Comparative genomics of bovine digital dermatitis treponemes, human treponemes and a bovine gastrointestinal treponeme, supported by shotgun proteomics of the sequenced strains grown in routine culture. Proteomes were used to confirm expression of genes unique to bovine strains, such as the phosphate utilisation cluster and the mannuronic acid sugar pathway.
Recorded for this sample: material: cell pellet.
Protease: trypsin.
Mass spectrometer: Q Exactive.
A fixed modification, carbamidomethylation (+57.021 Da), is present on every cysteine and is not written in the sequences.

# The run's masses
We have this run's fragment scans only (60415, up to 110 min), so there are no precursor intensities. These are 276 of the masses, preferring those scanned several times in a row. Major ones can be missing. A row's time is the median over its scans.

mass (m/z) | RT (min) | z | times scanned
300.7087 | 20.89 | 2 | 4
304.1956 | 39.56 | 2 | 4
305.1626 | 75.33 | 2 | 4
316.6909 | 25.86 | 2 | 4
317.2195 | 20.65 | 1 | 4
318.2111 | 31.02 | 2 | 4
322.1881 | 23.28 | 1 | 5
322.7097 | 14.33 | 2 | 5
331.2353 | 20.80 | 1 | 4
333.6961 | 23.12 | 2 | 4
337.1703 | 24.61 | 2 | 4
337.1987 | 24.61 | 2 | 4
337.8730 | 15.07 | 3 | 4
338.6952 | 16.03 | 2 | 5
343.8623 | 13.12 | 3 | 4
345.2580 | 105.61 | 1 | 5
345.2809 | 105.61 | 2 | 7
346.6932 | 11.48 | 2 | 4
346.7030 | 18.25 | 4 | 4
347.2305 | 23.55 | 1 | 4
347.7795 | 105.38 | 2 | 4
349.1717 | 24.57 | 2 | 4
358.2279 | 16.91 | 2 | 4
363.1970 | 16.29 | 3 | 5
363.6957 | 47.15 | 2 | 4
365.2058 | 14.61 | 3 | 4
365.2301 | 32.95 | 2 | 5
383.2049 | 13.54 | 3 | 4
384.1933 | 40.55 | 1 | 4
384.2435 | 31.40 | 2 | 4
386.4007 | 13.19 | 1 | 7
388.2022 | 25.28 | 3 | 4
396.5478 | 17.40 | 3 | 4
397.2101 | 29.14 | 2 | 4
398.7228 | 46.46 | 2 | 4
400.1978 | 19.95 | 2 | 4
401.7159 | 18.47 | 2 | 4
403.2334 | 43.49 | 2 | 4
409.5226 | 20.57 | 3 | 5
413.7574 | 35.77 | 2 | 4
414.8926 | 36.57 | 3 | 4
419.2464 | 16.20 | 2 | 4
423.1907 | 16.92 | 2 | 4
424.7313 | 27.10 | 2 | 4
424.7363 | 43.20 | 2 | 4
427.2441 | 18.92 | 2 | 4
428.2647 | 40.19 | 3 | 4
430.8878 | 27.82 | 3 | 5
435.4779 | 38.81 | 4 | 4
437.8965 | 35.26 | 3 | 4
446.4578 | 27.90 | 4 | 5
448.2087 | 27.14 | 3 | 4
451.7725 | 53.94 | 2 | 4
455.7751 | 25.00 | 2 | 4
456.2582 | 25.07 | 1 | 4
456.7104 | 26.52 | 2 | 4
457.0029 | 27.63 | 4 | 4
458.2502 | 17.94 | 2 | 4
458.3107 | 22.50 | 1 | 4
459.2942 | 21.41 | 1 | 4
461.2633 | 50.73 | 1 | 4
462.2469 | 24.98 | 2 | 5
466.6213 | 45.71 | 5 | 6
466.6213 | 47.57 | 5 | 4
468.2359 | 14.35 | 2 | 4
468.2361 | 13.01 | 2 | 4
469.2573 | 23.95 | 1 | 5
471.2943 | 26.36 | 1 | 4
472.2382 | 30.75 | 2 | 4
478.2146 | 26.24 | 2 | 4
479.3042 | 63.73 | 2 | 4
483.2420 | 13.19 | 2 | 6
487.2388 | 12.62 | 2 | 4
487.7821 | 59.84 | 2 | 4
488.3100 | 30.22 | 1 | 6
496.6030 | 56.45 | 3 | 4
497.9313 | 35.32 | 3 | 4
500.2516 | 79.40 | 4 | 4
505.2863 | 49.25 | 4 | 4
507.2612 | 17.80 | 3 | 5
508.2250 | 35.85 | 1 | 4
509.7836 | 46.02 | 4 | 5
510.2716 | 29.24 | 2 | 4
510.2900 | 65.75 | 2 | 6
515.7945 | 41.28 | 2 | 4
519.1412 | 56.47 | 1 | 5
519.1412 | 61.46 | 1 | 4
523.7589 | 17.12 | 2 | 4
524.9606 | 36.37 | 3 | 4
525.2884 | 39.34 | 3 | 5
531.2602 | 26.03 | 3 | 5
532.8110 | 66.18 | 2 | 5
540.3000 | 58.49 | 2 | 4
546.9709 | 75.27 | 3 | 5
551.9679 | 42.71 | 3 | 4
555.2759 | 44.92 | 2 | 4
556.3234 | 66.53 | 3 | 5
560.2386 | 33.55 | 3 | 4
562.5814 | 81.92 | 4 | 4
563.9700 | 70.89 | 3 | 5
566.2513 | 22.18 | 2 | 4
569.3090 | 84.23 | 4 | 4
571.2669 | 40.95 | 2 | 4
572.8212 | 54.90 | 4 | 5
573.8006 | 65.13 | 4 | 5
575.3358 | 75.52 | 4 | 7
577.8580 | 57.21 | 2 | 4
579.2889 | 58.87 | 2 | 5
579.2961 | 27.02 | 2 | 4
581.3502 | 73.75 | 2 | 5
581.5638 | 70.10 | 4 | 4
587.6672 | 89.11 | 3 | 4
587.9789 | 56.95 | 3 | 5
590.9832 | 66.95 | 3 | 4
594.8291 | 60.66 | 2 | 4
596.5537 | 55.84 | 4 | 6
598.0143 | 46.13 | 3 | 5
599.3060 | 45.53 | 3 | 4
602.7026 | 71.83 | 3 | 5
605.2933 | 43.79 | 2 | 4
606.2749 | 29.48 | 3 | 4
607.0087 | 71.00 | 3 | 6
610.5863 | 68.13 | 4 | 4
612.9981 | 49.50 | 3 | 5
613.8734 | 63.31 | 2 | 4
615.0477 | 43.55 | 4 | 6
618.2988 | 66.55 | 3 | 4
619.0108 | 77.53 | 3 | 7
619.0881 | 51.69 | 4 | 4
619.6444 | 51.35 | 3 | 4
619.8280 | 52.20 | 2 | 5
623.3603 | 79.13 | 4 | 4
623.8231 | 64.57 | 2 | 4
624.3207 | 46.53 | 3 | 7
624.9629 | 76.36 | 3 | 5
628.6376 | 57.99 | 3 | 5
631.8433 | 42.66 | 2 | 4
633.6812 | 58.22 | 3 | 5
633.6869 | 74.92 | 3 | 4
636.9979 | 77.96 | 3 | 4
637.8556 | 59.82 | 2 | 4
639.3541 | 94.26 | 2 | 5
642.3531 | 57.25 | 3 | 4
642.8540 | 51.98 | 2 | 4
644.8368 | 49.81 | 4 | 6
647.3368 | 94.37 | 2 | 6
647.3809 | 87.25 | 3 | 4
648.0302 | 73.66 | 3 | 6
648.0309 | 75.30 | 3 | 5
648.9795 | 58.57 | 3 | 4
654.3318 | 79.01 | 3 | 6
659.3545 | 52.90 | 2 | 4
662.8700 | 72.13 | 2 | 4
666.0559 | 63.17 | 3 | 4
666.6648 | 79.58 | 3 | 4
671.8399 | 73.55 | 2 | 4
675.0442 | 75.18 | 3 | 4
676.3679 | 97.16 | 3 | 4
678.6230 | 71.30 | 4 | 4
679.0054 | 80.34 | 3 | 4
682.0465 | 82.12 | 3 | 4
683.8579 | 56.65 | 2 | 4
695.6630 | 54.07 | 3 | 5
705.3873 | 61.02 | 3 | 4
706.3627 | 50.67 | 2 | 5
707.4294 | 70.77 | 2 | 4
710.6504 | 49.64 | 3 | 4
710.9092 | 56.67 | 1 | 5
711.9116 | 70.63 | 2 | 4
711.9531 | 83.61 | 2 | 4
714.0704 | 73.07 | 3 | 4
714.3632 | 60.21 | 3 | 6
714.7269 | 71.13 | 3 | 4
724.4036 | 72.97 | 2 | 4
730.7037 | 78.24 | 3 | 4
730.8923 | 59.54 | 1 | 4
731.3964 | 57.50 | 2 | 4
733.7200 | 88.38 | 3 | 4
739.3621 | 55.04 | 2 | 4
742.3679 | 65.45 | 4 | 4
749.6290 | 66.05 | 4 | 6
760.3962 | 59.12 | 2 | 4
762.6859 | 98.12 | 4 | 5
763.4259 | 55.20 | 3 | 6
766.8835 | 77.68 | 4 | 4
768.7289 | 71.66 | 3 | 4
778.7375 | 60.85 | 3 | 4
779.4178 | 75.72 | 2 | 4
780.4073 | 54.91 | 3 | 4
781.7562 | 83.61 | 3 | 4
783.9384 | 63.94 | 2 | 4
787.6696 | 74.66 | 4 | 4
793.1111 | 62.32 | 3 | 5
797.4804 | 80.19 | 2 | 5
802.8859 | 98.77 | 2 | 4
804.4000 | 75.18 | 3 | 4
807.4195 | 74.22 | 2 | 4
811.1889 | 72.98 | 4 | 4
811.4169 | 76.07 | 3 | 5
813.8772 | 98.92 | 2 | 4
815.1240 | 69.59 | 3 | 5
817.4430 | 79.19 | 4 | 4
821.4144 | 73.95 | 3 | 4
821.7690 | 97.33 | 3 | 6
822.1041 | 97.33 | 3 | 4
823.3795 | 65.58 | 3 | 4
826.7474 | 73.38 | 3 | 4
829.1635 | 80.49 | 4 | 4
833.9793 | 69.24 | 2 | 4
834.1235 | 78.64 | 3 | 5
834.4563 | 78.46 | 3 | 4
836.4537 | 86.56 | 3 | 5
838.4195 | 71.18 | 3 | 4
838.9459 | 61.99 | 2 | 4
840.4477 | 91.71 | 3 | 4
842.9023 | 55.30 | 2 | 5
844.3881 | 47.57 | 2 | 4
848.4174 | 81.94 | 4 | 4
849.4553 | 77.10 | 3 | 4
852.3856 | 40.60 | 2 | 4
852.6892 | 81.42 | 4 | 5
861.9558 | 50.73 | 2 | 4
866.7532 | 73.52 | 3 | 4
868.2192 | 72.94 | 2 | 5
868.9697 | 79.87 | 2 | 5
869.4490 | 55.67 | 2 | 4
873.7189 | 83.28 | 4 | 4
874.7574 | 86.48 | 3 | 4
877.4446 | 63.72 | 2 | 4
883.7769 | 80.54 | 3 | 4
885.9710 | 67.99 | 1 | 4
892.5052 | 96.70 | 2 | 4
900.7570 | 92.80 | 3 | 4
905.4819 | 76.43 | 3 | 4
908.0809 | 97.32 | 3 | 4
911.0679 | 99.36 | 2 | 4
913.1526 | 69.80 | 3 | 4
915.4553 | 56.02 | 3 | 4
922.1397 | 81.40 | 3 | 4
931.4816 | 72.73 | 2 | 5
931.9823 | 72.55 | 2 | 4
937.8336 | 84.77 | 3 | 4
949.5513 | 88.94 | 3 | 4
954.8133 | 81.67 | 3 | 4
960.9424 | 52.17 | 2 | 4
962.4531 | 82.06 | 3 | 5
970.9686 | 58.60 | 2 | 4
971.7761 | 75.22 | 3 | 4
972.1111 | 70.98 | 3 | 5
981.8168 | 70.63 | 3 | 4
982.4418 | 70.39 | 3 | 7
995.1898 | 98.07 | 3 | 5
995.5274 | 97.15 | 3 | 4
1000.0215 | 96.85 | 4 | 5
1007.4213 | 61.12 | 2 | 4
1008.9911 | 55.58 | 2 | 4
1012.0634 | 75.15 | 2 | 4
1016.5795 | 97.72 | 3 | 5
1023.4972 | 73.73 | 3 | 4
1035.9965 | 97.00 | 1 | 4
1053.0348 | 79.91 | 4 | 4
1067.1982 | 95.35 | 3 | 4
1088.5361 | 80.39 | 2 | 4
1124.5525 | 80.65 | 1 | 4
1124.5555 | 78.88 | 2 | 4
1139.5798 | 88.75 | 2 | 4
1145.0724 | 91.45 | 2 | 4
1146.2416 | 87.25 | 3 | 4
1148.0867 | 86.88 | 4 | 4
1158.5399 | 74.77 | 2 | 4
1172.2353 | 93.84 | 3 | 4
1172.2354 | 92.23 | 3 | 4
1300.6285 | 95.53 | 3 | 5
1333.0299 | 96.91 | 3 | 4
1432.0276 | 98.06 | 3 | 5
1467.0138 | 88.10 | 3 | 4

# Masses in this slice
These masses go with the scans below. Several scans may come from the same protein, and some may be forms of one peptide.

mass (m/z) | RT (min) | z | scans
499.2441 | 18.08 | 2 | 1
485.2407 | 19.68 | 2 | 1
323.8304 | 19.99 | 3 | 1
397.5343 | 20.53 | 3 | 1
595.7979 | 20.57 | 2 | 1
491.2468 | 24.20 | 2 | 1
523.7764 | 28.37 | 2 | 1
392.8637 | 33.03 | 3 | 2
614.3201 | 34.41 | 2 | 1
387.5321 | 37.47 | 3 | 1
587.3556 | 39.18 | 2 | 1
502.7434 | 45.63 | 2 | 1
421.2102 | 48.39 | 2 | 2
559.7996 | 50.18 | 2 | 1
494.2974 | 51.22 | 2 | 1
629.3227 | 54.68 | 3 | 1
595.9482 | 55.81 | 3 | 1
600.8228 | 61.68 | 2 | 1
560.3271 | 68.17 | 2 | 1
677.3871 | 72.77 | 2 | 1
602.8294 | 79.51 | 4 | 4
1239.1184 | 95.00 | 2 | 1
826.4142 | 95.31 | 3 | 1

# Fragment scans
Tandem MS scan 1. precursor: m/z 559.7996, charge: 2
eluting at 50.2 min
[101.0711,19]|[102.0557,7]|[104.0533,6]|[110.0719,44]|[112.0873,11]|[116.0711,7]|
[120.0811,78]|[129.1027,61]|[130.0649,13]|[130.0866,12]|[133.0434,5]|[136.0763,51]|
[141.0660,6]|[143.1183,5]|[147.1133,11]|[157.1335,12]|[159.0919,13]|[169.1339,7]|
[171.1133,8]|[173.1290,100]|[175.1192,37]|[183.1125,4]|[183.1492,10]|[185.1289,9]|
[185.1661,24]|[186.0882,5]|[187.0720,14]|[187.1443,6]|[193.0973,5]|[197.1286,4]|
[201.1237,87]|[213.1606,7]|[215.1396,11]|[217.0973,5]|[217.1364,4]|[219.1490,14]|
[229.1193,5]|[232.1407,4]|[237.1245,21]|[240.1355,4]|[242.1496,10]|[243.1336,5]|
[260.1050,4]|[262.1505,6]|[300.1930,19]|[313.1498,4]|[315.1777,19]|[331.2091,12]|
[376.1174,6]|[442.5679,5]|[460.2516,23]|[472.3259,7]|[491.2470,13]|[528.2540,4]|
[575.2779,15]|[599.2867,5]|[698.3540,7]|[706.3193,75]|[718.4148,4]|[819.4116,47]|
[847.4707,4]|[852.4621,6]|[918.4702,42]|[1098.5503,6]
Hits:
1. SLVIMDEVGR 0.99
Peak annotations: imm. E = 102.0557 | imm. M = 104.0533 | imm. R-NH3 = 112.0873 | a2 = 173.1290 | y1 = 175.1192 | b2-H2O = 183.1125 | internal LV-CO = 185.1661 | b2 = 201.1237 | internal LV = 213.1606 | internal EV = 229.1193 | y2 = 232.1407 | b3 = 300.1930 | y3 = 331.2091 | internal MDE = 376.1174 | y4 = 460.2516 | y5 = 575.2779 | y6 = 706.3193 | y7 = 819.4116 | y8 = 918.4702

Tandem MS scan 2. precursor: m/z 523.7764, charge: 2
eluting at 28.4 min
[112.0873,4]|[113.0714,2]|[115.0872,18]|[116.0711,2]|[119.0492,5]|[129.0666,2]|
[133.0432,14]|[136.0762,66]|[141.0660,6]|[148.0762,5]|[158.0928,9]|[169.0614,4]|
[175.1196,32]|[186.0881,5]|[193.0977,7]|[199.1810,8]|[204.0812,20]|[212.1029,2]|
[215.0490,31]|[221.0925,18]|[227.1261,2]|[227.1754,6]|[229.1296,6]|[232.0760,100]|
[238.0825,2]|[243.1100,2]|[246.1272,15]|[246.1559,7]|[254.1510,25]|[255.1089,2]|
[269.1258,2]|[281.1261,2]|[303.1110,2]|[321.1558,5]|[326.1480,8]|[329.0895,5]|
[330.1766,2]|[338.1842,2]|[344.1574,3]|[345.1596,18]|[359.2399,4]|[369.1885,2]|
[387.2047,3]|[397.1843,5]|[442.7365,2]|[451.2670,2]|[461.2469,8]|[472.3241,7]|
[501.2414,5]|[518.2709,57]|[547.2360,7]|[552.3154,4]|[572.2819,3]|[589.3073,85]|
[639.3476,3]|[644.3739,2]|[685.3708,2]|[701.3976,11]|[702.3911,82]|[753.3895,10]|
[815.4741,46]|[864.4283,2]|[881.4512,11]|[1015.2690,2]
Hits:
1. ACILAGGGTAR 0.99
Peak annotations: imm. R-NH3 = 112.0873 | internal AG = 129.0666 | imm. C(cam) = 133.0432 | y1-NH3 = 158.0928 | y1 = 175.1196 | internal AGG = 186.0881 | internal IL-CO = 199.1810 | a2 = 204.0812 | internal IL = 227.1754 | y2-NH3 = 229.1296 | b2 = 232.0760 | internal AGGG = 243.1100 | y2 = 246.1559 | y3-NH3 = 330.1766 | b3 = 345.1596 | y4-NH3 = 387.2047 | y5 = 461.2469 | y6-NH3 = 501.2414 | y6 = 518.2709 | y7-NH3 = 572.2819 | y7 = 589.3073 | y8-NH3 = 685.3708 | y8 = 702.3911 | y9 = 815.4741
Likely also present: YGANSTIYR/2 at m/z 522.76, with b2 = 221.0925 | y2 = 338.1842 | y3 = 451.2670 | y4 = 552.3154 | y5 = 639.3476 | y6 = 753.3895 | y8 = 881.4512

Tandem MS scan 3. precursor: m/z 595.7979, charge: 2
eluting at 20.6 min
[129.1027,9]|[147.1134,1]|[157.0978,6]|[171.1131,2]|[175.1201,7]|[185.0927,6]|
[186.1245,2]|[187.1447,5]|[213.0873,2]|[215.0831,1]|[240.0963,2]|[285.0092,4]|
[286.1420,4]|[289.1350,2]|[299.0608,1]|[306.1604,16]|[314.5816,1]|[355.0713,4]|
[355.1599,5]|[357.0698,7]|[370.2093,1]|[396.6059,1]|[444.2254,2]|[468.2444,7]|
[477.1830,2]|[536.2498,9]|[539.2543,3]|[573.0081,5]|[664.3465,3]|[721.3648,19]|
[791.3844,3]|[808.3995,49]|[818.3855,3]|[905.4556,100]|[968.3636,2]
Hits:
1. IGDPSGKTEMR 0.99
Peak annotations: internal PS-CO = 157.0978 | b2 = 171.1131 | y1 = 175.1201 | internal PS = 185.0927 | internal GK = 186.1245 | internal DP = 213.0873 | b3 = 286.1420 | y2-NH3 = 289.1350 | y2 = 306.1604 | internal PSGK = 370.2093 | y8-H2O^2+ = 444.2254 | y4 = 536.2498 | y10^2+ = 539.2543 | y5 = 664.3465 | y6 = 721.3648 | y7 = 808.3995 | y8 = 905.4556

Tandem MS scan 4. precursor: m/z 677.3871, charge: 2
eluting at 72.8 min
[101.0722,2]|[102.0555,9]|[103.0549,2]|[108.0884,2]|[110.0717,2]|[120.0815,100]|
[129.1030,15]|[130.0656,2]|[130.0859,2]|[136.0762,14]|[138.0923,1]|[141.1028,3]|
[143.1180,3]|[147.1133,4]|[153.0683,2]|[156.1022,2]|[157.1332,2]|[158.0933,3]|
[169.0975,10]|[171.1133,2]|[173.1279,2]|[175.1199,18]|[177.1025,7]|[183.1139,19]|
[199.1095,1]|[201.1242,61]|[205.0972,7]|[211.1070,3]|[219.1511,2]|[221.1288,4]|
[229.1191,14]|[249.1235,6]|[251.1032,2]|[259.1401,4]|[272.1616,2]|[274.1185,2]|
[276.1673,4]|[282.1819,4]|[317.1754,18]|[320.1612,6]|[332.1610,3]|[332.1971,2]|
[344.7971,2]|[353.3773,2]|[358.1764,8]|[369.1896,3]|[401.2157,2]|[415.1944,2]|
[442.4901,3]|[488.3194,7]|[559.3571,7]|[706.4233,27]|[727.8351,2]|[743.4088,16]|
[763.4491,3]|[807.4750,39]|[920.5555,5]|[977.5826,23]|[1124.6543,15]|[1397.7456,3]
Hits:
1. EVFGLTFALVTR with an M+1 precursor 0.99
Peak annotations: a1 = 102.0555 | imm. F = 120.0815 | internal GL-CO = 143.1180 | y1-NH3 = 158.0933 | internal GL = 171.1133 | y1 = 175.1199 | internal FG-CO = 177.1025 | a2 = 201.1242 | internal FG = 205.0972 | b2-H2O = 211.1070 | internal TF-CO = 221.1288 | b2 = 229.1191 | internal TF = 249.1235 | y2-NH3 = 259.1401 | internal GLT = 272.1616 | y2 = 276.1673 | internal TFA = 320.1612 | internal FAL = 332.1971 | b3-H2O = 358.1764 | b4-H2O = 415.1944 | y4 = 488.3194 | y5 = 559.3571 | y6 = 706.4233 | y7 = 807.4750 | y8 = 920.5555 | y9 = 977.5826 | y10 = 1124.6543

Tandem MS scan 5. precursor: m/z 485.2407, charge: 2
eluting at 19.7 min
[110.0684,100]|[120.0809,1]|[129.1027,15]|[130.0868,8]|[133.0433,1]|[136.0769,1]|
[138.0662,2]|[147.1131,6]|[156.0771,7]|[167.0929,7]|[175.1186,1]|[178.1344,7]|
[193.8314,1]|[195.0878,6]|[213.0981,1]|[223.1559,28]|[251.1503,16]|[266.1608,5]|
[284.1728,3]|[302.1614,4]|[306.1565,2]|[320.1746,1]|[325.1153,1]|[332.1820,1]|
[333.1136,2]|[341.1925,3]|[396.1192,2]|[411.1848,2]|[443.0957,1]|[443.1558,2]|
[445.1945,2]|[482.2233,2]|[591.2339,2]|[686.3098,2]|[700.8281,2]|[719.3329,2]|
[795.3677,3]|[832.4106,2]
Hits:
1. HLCAFGHK 0.99
Peak annotations: imm. F = 120.0809 | y1-H2O = 129.1027 | y1-NH3 = 130.0868 | imm. C(cam) = 133.0433 | y1 = 147.1131 | internal GH-CO = 167.0929 | internal GH = 195.0878 | a2 = 223.1559 | b2 = 251.1503 | y2-H2O = 266.1608 | y2 = 284.1728 | y3 = 341.1925 | b3 = 411.1848 | b4 = 482.2233 | b6 = 686.3098 | y6 = 719.3329 | y7 = 832.4106

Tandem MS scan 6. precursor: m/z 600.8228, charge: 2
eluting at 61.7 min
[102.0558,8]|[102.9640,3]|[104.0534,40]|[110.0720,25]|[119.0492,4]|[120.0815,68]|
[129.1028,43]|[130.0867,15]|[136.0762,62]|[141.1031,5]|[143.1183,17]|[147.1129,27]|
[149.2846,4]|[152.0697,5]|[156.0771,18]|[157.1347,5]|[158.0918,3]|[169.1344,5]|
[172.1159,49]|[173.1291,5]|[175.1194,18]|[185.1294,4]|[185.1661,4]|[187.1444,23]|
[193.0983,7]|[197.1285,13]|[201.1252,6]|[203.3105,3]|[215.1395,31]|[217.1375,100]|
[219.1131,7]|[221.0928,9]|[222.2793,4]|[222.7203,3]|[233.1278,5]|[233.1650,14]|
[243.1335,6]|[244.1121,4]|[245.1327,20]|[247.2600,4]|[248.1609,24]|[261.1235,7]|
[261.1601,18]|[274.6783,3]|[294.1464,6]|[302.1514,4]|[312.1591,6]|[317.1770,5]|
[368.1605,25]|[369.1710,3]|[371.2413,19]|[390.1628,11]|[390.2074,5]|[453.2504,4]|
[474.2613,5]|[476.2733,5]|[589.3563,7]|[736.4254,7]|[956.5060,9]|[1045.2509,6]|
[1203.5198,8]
Hits:
1. MLGYFLEVTK 0.99
Peak annotations: imm. E = 102.0558 | imm. M = 104.0534 | imm. F = 120.0815 | y1-H2O = 129.1028 | y1-NH3 = 130.0867 | imm. Y = 136.0762 | y1 = 147.1129 | internal VT-CO = 173.1291 | internal GY-CO = 193.0983 | internal VT = 201.1252 | internal LE-CO = 215.1395 | a2 = 217.1375 | internal GY = 221.0928 | internal FL-CO = 233.1650 | internal LE = 243.1335 | b2 = 245.1327 | y2 = 248.1609 | internal FL = 261.1601 | b3 = 302.1514 | internal GYF = 368.1605 | y4 = 476.2733 | y5 = 589.3563 | y6 = 736.4254 | y8 = 956.5060

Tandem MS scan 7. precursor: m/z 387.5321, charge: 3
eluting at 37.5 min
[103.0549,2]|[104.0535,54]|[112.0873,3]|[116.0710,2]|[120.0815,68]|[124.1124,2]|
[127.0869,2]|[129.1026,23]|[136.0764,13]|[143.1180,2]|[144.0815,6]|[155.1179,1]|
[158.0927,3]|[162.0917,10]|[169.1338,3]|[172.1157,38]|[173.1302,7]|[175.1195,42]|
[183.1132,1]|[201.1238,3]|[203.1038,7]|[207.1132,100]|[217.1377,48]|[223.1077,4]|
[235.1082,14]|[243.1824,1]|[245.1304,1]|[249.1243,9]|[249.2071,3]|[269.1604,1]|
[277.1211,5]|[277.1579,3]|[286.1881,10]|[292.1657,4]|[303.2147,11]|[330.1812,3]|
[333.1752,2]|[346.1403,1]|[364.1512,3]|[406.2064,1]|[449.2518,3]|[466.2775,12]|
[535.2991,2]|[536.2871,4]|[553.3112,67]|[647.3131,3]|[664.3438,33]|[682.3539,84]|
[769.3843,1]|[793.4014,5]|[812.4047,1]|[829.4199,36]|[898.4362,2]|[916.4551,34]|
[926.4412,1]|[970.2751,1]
Hits:
1. MLSFESYKR 0.99
Peak annotations: imm. M = 104.0535 | imm. R-NH3 = 112.0873 | imm. F = 120.0815 | imm. Y = 136.0764 | y1-NH3 = 158.0927 | internal LS-CO = 173.1302 | y1 = 175.1195 | internal LS-H2O = 183.1132 | internal LS = 201.1238 | internal SF-CO = 207.1132 | a2 = 217.1377 | internal SF = 235.1082 | b2 = 245.1304 | internal FE-CO = 249.1243 | internal FE = 277.1211 | y4^2+ = 277.1579 | y2-NH3 = 286.1881 | internal YK = 292.1657 | y2 = 303.2147 | internal SFE-H2O = 346.1403 | internal SFE = 364.1512 | y6-H2O^2+ = 406.2064 | y3-NH3 = 449.2518 | y3 = 466.2775 | y4-H2O = 535.2991 | y4-NH3 = 536.2871 | y4 = 553.3112 | y5-H2O = 664.3438 | y5 = 682.3539 | y6 = 829.4199 | y7-H2O = 898.4362 | y7 = 916.4551

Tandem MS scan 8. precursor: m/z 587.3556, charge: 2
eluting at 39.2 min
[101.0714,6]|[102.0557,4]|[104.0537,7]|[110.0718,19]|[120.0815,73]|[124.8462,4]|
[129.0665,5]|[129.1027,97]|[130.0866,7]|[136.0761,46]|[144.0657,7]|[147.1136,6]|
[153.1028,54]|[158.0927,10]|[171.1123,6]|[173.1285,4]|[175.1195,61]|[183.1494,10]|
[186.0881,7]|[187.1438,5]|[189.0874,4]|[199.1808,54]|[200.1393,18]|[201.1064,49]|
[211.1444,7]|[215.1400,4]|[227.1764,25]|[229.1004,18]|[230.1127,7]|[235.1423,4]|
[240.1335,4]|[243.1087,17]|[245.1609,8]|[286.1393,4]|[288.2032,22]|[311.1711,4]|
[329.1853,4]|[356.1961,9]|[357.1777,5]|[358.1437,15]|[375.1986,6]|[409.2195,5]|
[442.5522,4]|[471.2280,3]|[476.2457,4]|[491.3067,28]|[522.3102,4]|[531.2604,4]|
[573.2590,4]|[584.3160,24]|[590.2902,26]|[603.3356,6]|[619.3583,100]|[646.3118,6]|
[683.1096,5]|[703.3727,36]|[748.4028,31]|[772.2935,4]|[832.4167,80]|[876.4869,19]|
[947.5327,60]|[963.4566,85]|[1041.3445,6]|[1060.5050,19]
Hits:
1. LIAKEPLSFR 0.99
Peak annotations: imm. E = 102.0557 | imm. F = 120.0815 | y1-NH3 = 158.0927 | y1 = 175.1195 | a2 = 199.1808 | b2 = 227.1764 | internal AKE-H2O = 311.1711 | internal AKE = 329.1853 | y3 = 409.2195 | y4 = 522.3102 | y5 = 619.3583 | y6 = 748.4028 | y7 = 876.4869 | y8 = 947.5327
Likely also present: IPMELNTEAR/2 at m/z 587.30, with b2 = 211.1444 | y3 = 375.1986 | b4 = 471.2280 | y4 = 476.2457 | b5 = 584.3160 | y5 = 590.2902 | y6 = 703.3727 | y7 = 832.4167 | y8 = 963.4566

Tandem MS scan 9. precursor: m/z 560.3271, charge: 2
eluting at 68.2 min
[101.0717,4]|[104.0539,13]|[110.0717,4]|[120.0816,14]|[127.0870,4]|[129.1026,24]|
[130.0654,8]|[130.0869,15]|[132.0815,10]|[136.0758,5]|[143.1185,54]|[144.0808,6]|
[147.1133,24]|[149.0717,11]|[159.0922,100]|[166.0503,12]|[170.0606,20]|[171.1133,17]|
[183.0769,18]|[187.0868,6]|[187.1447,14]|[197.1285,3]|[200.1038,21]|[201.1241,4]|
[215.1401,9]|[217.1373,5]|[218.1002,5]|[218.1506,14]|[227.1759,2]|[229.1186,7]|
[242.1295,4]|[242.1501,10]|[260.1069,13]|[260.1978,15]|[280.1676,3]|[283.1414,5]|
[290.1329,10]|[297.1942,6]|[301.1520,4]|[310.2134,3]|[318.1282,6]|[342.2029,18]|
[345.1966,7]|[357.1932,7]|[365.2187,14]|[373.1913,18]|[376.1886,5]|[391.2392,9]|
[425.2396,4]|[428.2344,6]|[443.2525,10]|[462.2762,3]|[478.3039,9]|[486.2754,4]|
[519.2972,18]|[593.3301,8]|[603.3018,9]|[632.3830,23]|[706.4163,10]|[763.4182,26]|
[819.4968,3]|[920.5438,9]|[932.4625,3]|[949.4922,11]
Hits:
1. AQTLLDLFAK 0.99
Peak annotations: imm. Q = 101.0717 | imm. F = 120.0816 | y1-H2O = 129.1026 | y1-NH3 = 130.0869 | y1 = 147.1133 | b2-NH3 = 183.0769 | b2 = 200.1038 | y2-NH3 = 201.1241 | y2 = 218.1506 | b3-H2O = 283.1414 | b3 = 301.1520 | internal LLD = 342.2029 | y6-NH3^2+ = 345.1966 | y3 = 365.2187 | internal DLF = 376.1886 | internal TLLD = 443.2525 | y4 = 478.3039 | y5 = 593.3301 | y6 = 706.4163 | y7 = 819.4968 | y8 = 920.5438
Likely also present: AVWMLGAMLK/2 at m/z 560.31, with b2 = 171.1133 | y2 = 260.1978 | b3 = 357.1932 | y3 = 391.2392 | y4 = 462.2762 | y5 = 519.2972 | y6 = 632.3830 | y7 = 763.4182

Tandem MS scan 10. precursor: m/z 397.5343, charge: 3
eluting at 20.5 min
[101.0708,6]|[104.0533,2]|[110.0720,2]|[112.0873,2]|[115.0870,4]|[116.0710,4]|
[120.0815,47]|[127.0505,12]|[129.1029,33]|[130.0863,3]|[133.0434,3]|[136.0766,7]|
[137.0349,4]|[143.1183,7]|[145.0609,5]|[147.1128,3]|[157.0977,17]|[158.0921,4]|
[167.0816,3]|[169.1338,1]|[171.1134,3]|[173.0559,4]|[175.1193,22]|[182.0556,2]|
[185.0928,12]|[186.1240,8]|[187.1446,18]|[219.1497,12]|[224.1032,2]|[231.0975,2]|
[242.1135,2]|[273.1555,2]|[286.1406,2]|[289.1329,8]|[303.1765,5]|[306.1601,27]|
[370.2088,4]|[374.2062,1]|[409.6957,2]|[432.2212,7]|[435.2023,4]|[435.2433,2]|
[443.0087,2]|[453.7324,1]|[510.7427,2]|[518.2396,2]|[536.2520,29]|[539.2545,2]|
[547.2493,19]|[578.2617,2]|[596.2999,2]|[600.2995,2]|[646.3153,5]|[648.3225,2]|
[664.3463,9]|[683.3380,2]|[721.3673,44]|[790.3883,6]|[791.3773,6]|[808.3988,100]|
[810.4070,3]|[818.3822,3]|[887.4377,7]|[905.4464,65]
Same neutral mass as scan 3, at another charge and at about the same time. Shared peaks include scan 3's y1, y2, y4, y5, y6, y7, y8 and y10^2+.
Hits:
1. IGDPSGKTEMR 0.99
Peak annotations: imm. M = 104.0533 | imm. R-NH3 = 112.0873 | internal SG-H2O = 127.0505 | a2 = 143.1183 | internal SG = 145.0609 | internal PS-CO = 157.0977 | y1-NH3 = 158.0921 | internal PS-H2O = 167.0816 | b2 = 171.1134 | internal GD = 173.0559 | y1 = 175.1193 | internal PS = 185.0928 | internal GK = 186.1240 | internal PSG-H2O = 224.1032 | internal TE = 231.0975 | internal PSG = 242.1135 | internal SGK = 273.1555 | b3 = 286.1406 | y2-NH3 = 289.1329 | y2 = 306.1601 | internal PSGK = 370.2088 | internal SGKT = 374.2062 | y3 = 435.2023 | y9^2+ = 510.7427 | y4-H2O = 518.2396 | y4 = 536.2520 | y10^2+ = 539.2545 | internal PSGKTE = 600.2995 | y5 = 664.3463 | y6 = 721.3673 | y7-H2O = 790.3883 | y7-NH3 = 791.3773 | y7 = 808.3988 | y8-H2O = 887.4377 | y8 = 905.4464
Likely also present: FVDEGAR/2 at m/z 397.20, with y3 = 303.1765 | y4 = 432.2212 | y5 = 547.2493 | y6 = 646.3153

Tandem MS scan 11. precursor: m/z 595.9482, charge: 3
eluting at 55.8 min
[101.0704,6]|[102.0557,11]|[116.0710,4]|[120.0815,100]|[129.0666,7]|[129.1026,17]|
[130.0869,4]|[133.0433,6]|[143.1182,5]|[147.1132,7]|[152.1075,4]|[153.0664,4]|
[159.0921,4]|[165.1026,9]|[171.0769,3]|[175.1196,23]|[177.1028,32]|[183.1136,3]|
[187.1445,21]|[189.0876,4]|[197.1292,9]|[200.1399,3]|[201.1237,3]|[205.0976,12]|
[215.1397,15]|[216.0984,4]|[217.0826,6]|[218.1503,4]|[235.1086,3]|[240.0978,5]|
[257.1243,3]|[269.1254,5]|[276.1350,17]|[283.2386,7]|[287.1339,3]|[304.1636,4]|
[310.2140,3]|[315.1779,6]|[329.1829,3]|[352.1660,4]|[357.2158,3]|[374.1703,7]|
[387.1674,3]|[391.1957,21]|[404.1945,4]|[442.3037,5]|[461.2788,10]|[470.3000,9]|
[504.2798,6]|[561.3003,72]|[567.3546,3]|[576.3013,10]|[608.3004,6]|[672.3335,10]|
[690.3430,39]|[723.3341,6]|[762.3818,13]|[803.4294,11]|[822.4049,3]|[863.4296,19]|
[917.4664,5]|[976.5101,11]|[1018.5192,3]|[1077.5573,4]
Hits:
1. GFFQQCTNLEGLSER 0.99
Peak annotations: imm. Q = 101.0704 | imm. E = 102.0557 | imm. F = 120.0815 | imm. C(cam) = 133.0433 | y1 = 175.1196 | a2 = 177.1028 | internal LS-H2O = 183.1136 | internal SE-CO = 189.0876 | internal LS = 201.1237 | b2 = 205.0976 | internal TN = 216.0984 | internal SE = 217.0826 | internal QQ = 257.1243 | internal FQ = 276.1350 | y2-NH3 = 287.1339 | y2 = 304.1636 | internal TNL = 329.1829 | b3 = 352.1660 | y3-NH3 = 374.1703 | y3 = 391.1957 | internal FQQ = 404.1945 | y4 = 504.2798 | y5 = 561.3003 | y6-H2O = 672.3335 | y6 = 690.3430 | y7 = 803.4294 | y8 = 917.4664 | y9 = 1018.5192
Likely also present: KLDIPLTFKDCTEVDFNEAK/4 at m/z 596.55, with y1 = 147.1132 | y2 = 218.1503 | b3 = 357.2158 | b4 = 470.3000 | b5 = 567.3546 | y6 = 723.3341 | y7 = 822.4049

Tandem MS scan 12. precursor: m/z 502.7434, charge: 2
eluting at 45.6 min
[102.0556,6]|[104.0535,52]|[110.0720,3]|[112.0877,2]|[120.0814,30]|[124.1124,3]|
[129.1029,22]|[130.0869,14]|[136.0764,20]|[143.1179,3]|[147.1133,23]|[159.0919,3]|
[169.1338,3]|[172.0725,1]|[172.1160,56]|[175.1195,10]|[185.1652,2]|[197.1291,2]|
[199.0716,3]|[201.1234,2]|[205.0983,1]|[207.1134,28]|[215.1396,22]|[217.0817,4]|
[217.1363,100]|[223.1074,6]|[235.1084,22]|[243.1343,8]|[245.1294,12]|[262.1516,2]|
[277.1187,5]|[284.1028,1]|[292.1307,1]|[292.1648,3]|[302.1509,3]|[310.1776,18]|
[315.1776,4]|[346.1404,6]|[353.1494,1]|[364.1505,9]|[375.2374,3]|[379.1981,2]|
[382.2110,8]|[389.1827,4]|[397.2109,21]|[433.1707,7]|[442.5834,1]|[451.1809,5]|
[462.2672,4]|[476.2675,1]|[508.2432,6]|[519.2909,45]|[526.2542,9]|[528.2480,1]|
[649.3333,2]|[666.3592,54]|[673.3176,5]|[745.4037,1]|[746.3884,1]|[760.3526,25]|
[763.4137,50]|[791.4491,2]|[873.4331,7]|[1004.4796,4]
Against scan 7, the neutral mass is about 156.10 Da lighter. The peaks in common include that scan's b2. Moved by the same mass: that scan's y2 to 147.1133 (y1 here), y3 to 310.1776 (y2 here), y4 to 397.2109 (y3 here), y5 to 526.2542 (y4 here), y6 to 673.3176 (y5 here).
Hits:
1. MLSFESYK 0.99
Peak annotations: imm. E = 102.0556 | imm. M = 104.0535 | imm. F = 120.0814 | y1-H2O = 129.1029 | y1-NH3 = 130.0869 | imm. Y = 136.0764 | y1 = 147.1133 | internal ES-H2O = 199.0716 | internal LS = 201.1234 | internal SF-CO = 207.1134 | internal ES = 217.0817 | a2 = 217.1363 | internal SF = 235.1084 | b2 = 245.1294 | internal FE = 277.1187 | y2-H2O = 292.1648 | y2 = 310.1776 | internal SFE-H2O = 346.1404 | internal SFE = 364.1505 | y3-H2O = 379.1981 | y3 = 397.2109 | internal SFES = 451.1809 | y4-H2O = 508.2432 | y4 = 526.2542 | y5 = 673.3176 | y6 = 760.3526 | y7 = 873.4331 | parent = 1004.4796
Likely also present: IEPFGSLSR/2 at m/z 503.27, with y1 = 175.1195 | b2 = 243.1343 | y2 = 262.1516 | y3 = 375.2374 | y4 = 462.2672 | y5 = 519.2909 | y6 = 666.3592 | y7 = 763.4137

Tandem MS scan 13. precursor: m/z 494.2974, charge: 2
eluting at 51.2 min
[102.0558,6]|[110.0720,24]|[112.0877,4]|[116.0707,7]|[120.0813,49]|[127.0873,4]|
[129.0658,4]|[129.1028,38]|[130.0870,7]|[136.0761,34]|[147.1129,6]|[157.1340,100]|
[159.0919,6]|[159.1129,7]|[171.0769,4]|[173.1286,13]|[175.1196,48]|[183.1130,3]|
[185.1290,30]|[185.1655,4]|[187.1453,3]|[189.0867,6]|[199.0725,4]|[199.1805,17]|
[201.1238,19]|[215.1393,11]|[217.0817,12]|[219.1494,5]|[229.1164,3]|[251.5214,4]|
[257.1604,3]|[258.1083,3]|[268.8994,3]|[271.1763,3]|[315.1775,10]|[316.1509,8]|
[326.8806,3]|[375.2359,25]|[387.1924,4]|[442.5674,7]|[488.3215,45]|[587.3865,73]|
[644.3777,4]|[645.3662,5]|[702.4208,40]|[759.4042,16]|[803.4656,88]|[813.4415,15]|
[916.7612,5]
Hits:
1. ALTDVLTVR 0.99
Peak annotations: imm. R-NH3 = 112.0877 | a2 = 157.1340 | internal TV-CO = 173.1286 | y1 = 175.1196 | internal TV-H2O = 183.1130 | b2 = 185.1290 | internal LT-CO = 187.1453 | internal TD-CO = 189.0867 | internal TD-H2O = 199.0725 | internal TV = 201.1238 | internal LT = 215.1393 | internal TD = 217.0817 | y2-NH3 = 257.1604 | internal TDV = 316.1509 | y3 = 375.2359 | y4 = 488.3215 | y5 = 587.3865 | y6 = 702.4208 | y7 = 803.4656

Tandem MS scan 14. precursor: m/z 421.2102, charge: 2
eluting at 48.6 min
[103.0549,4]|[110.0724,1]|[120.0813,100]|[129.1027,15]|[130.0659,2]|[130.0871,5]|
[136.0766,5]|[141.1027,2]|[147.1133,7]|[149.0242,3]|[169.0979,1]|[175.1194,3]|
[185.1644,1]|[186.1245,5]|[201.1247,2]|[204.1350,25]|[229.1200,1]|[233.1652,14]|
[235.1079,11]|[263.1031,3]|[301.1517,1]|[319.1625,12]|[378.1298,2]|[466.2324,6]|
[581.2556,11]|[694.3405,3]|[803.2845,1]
Hits:
1. FLDFDGK 0.99
Peak annotations: imm. F = 120.0813 | y1-H2O = 129.1027 | y1-NH3 = 130.0871 | y1 = 147.1133 | y2-H2O = 186.1245 | internal LD-CO = 201.1247 | y2 = 204.1350 | internal LD = 229.1200 | a2 = 233.1652 | internal DF-CO = 235.1079 | internal DF = 263.1031 | y3-H2O = 301.1517 | y3 = 319.1625 | internal DFD = 378.1298 | y4 = 466.2324 | y5 = 581.2556 | y6 = 694.3405

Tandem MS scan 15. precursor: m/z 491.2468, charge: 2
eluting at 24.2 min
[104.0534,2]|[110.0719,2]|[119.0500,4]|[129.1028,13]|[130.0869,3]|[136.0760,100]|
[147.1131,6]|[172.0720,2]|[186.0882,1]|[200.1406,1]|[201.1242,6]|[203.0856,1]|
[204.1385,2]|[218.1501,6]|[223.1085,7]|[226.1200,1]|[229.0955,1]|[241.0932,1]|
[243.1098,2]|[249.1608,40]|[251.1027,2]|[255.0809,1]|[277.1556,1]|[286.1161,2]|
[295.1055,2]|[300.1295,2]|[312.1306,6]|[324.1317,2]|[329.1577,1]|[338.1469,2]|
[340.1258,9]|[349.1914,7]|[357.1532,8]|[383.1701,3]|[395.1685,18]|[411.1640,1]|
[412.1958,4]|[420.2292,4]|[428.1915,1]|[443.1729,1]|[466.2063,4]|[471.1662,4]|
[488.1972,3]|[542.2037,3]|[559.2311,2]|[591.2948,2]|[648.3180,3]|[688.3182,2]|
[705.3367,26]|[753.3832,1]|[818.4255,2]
Hits:
1. YIGGGNAMAK 0.99
Peak annotations: imm. M = 104.0534 | y1-H2O = 129.1028 | y1-NH3 = 130.0869 | imm. Y = 136.0760 | y1 = 147.1131 | internal GN = 172.0720 | internal NA = 186.0882 | y2-H2O = 200.1406 | y2-NH3 = 201.1242 | internal AM = 203.0856 | y2 = 218.1501 | internal GGN = 229.0955 | internal GNA = 243.1098 | a2 = 249.1608 | b2 = 277.1556 | internal GGGN = 286.1161 | internal GGNA = 300.1295 | y3 = 349.1914 | y4 = 420.2292 | y6 = 591.2948 | y7 = 648.3180 | y8 = 705.3367 | y9 = 818.4255

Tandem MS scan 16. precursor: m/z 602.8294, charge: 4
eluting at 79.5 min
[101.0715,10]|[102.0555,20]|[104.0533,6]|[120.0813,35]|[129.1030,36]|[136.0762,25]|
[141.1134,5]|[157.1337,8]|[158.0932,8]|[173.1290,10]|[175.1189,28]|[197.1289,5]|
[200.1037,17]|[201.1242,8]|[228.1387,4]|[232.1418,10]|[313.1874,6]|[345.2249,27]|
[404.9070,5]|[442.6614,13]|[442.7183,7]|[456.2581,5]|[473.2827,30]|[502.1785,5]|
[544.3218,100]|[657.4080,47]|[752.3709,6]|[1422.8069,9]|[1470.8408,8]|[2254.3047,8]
Hits:
1. KMLSYETLDKNVESIIAQLGR 0.90
Peak annotations: imm. Q = 101.0715 | imm. E = 102.0555 | imm. M = 104.0533 | imm. Y = 136.0762 | y1-NH3 = 158.0932 | internal LS-CO = 173.1290 | y1 = 175.1189 | internal AQ = 200.1037 | internal LS = 201.1242 | y2 = 232.1418 | internal IAQ = 313.1874 | y3 = 345.2249 | y4-NH3 = 456.2581 | y4 = 473.2827 | y5 = 544.3218 | y6 = 657.4080 | b6 = 752.3709

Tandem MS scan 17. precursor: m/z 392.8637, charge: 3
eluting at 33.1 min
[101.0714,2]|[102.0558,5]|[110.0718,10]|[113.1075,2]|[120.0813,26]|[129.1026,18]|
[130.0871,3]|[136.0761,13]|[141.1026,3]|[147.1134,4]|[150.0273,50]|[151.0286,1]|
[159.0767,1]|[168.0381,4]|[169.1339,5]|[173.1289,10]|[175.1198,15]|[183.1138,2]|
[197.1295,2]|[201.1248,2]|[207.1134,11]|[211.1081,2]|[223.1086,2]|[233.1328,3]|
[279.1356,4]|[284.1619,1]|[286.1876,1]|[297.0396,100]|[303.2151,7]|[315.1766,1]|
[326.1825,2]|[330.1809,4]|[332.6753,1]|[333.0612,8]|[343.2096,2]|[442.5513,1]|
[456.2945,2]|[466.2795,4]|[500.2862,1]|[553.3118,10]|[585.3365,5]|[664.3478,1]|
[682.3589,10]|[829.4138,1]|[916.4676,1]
Relative to scan 7, this peptide measures about 15.99 Da heavier. The peaks in common include scan 7's y1, y2, y3, y4 and y5.
Hits:
1. M[Oxidation]LSFESYKR 0.99
Peak annotations: imm. E = 102.0558 | imm. F = 120.0813 | imm. Y = 136.0761 | y1 = 175.1198 | b2-CH4SO = 197.1295 | a2 = 233.1328 | b3-CH4SO = 284.1619 | y2-NH3 = 286.1876 | y2 = 303.2151 | y5-H2O^2+ = 332.6753 | y3 = 466.2795 | y4 = 553.3118 | y5-H2O = 664.3478 | y5 = 682.3589

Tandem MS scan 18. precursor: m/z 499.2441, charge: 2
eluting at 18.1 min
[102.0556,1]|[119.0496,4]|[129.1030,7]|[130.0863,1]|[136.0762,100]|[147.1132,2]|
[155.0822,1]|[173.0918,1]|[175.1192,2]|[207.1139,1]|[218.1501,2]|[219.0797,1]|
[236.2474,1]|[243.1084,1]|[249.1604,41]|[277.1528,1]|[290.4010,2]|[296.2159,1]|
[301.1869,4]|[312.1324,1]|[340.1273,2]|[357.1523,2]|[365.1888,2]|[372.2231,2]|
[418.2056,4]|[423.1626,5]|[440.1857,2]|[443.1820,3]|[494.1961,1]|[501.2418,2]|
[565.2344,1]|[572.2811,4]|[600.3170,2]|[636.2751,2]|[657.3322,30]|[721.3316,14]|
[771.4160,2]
Relative to scan 15, this peptide measures about 15.99 Da heavier. Shared peaks include that scan's b2, y1 and y2. Shifted by that mass: that scan's y3 to 365.1888, y8 to 721.3316.
Hits:
1. YIGGGNAM[Oxidation]AK 0.90
Peak annotations: y1-H2O = 129.1030 | y1-NH3 = 130.0863 | imm. Y = 136.0762 | y1 = 147.1132 | y2 = 218.1501 | internal AM[Oxidation] = 219.0797 | internal GNA = 243.1084 | a2 = 249.1604 | b2 = 277.1528 | y3-CH4SO = 301.1869 | y3 = 365.1888 | y4-CH4SO = 372.2231 | y8-CH4SO = 657.3322 | y8 = 721.3316

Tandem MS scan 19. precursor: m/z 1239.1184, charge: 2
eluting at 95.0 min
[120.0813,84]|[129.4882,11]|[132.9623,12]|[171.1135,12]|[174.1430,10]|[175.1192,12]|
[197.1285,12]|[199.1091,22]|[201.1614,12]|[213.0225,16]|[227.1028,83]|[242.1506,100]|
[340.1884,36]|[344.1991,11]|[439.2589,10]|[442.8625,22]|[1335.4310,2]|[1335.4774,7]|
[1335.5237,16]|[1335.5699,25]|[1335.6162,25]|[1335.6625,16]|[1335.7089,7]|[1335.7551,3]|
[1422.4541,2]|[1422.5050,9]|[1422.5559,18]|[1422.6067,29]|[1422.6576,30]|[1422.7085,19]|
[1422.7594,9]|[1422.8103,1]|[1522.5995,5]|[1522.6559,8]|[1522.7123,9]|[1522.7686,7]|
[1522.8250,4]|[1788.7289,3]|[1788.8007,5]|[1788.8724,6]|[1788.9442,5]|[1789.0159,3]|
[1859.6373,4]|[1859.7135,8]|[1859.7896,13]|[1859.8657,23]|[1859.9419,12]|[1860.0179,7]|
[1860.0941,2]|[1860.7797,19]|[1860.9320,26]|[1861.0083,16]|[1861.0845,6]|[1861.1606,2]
Hits:
1. GALFLDPELVSPYEFFQYWR 0.90
Peak annotations: imm. F = 120.0813 | y1 = 175.1192 | b3 = 242.1506 | internal PEL = 340.1884 | internal PELV = 439.2589 | y9 = 1335.6162 | y10 = 1422.6576

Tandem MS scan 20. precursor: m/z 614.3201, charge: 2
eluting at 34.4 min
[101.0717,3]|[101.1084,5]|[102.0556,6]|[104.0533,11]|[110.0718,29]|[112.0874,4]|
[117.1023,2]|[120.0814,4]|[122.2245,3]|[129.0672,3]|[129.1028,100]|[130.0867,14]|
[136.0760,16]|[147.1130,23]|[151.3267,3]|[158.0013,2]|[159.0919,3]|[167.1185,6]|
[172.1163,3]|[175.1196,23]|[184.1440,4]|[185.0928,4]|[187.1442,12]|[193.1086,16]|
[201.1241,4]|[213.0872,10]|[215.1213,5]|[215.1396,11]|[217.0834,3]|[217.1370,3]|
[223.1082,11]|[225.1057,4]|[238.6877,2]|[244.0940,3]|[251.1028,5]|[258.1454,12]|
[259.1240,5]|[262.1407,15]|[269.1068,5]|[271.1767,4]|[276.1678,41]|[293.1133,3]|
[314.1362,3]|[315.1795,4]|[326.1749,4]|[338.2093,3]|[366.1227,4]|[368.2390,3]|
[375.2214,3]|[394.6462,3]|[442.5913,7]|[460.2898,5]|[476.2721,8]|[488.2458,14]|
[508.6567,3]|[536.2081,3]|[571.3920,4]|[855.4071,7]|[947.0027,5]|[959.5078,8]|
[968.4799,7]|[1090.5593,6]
Hits:
1. KMLSYETLDK 0.99
Peak annotations: a1 = 101.1084 | imm. E = 102.0556 | imm. M = 104.0533 | y1-H2O = 129.1028 | y1-NH3 = 130.0867 | imm. Y = 136.0760 | y1 = 147.1130 | y2 = 262.1407 | y3 = 375.2214 | y4 = 476.2721 | y7 = 855.4071 | y8 = 968.4799

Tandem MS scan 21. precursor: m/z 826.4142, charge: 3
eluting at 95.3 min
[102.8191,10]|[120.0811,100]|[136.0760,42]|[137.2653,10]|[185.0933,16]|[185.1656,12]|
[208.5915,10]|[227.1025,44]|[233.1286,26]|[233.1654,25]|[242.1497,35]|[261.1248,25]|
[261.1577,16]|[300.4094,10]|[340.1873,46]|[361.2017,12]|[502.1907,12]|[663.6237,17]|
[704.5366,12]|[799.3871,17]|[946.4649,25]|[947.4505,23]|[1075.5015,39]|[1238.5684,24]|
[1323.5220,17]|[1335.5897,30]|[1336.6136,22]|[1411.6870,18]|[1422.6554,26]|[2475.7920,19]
Same neutral mass as scan 19, in a different charge state and at about the same time. Shared peaks include that scan's b3, y9 and y10.
Hits:
1. GALFLDPELVSPYEFFQYWR 0.90
Peak annotations: imm. F = 120.0811 | imm. Y = 136.0760 | internal SP = 185.0933 | internal PE = 227.1025 | internal PY-CO = 233.1286 | b3 = 242.1497 | internal PY = 261.1248 | internal PEL = 340.1873 | y2 = 361.2017 | y5 = 799.3871 | y6 = 946.4649 | y7 = 1075.5015 | y8 = 1238.5684 | y9 = 1335.5897 | y10 = 1422.6554

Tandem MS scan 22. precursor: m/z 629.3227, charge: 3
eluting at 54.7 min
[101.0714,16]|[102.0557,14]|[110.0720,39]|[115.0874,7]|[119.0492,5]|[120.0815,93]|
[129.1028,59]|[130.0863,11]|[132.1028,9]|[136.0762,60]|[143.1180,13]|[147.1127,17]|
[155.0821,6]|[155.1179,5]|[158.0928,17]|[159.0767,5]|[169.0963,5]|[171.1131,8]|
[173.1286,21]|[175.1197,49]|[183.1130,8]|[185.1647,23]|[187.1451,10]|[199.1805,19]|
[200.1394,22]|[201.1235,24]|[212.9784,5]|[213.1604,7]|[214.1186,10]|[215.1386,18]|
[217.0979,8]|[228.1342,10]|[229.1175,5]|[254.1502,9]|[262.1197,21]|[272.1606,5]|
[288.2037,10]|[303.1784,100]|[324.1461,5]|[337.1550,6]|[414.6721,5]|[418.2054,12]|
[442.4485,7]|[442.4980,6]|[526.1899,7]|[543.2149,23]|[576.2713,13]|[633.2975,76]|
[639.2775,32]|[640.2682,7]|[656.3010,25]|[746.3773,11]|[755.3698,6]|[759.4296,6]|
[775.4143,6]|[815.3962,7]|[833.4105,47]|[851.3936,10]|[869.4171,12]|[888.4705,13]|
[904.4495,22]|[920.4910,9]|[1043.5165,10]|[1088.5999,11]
Hits: no reliable match

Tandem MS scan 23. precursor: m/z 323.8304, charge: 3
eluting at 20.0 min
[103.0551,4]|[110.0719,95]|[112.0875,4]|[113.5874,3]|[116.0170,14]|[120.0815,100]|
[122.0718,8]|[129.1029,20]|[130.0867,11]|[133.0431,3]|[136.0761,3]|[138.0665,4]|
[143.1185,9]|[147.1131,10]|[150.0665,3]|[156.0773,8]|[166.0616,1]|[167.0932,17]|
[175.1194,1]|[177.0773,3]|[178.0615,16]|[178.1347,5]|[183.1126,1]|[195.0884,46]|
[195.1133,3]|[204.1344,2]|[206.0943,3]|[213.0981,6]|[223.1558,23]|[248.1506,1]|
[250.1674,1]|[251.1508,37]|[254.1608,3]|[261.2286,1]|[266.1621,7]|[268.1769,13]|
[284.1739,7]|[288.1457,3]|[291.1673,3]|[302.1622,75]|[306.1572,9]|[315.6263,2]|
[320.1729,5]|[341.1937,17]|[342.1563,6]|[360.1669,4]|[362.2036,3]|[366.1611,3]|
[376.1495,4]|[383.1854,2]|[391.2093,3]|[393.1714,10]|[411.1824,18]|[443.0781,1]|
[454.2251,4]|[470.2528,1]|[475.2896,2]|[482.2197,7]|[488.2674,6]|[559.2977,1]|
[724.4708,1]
The same neutral mass as scan 5, at another charge and at about the same time. Shared peaks include that scan's b2, b3, b4, y1, y2 and y3.
Hits:
1. HLCAFGHK 0.99
Peak annotations: imm. H = 110.0719 | imm. F = 120.0815 | y1-H2O = 129.1029 | y1-NH3 = 130.0867 | imm. C(cam) = 133.0431 | y1 = 147.1131 | internal GH-CO = 167.0932 | internal GH = 195.0884 | b3^2+ = 206.0943 | a2 = 223.1558 | b2 = 251.1508 | y2-H2O = 266.1621 | y2 = 284.1739 | y3 = 341.1937 | internal FGH = 342.1563 | y6^2+ = 360.1669 | a3 = 383.1854 | b3-H2O = 393.1714 | b3 = 411.1824 | a4 = 454.2251 | y4-H2O = 470.2528 | b4 = 482.2197 | y4 = 488.2674 | y5 = 559.2977

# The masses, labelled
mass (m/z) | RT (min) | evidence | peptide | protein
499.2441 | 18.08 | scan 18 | YIGGGNAM[Oxidation]AK | Purine permease (A0A0B7GWW9)
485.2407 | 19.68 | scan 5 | HLCAFGHK | tyrS
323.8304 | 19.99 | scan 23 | HLCAFGHK | tyrS
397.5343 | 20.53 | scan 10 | IGDPSGKTEMR | tyrS
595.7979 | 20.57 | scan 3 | IGDPSGKTEMR | tyrS
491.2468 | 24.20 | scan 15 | YIGGGNAMAK | Purine permease (A0A0B7GWW9)
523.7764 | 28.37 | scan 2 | ACILAGGGTAR | tyrS
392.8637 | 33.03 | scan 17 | M[Oxidation]LSFESYKR | tyrS
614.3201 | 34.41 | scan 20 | KMLSYETLDK | tyrS
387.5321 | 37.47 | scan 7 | MLSFESYKR | tyrS
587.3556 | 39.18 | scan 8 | LIAKEPLSFR | Purine permease (A0A0B7GWW9)
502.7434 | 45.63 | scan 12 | MLSFESYK | tyrS
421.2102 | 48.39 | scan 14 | FLDFDGK | tyrS
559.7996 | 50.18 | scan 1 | SLVIMDEVGR | mutS
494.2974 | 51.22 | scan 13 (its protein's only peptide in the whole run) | ALTDVLTVR | Cyclic nucleotide-binding domain protein (A0A0B7GVP9) (rests on one peptide)
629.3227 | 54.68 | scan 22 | unlabelled | -
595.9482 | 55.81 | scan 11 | GFFQQCTNLEGLSER | tyrS
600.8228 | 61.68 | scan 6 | MLGYFLEVTK | mutS
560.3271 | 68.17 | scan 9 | AQTLLDLFAK | mutS
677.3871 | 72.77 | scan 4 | EVFGLTFALVTR with an M+1 precursor | tyrS
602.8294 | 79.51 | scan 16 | KMLSYETLDKNVESIIAQLGR | tyrS
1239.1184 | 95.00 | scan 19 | GALFLDPELVSPYEFFQYWR | tyrS
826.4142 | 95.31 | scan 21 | GALFLDPELVSPYEFFQYWR | tyrS

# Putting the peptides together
- Scans 1, 6 and 9: 3 peptides of DNA mismatch repair protein MutS (mutS, A0A0B7GVD8, Treponema phagedenis). These scans cover residues 483-492, 707-716 and 806-815 of its 882 residues.
- Scans 2, 3, 4, 5, 7, 10, 11, 12, 14, 16, 17, 19, 20, 21 and 23: 11 peptides of Tyrosine--tRNA ligase (tyrS, A0A0B7H1I0, Treponema phagedenis). These scans cover residues 12-26, 58-115, 147-155, 212-223 and 235-254 of its 406 residues.
- Scans 8, 15 and 18: 2 peptides of Purine permease (FUT82_13435, A0A0B7GWW9, Treponema phagedenis). These scans cover residues 170-179 and 383-392 of its 458 residues.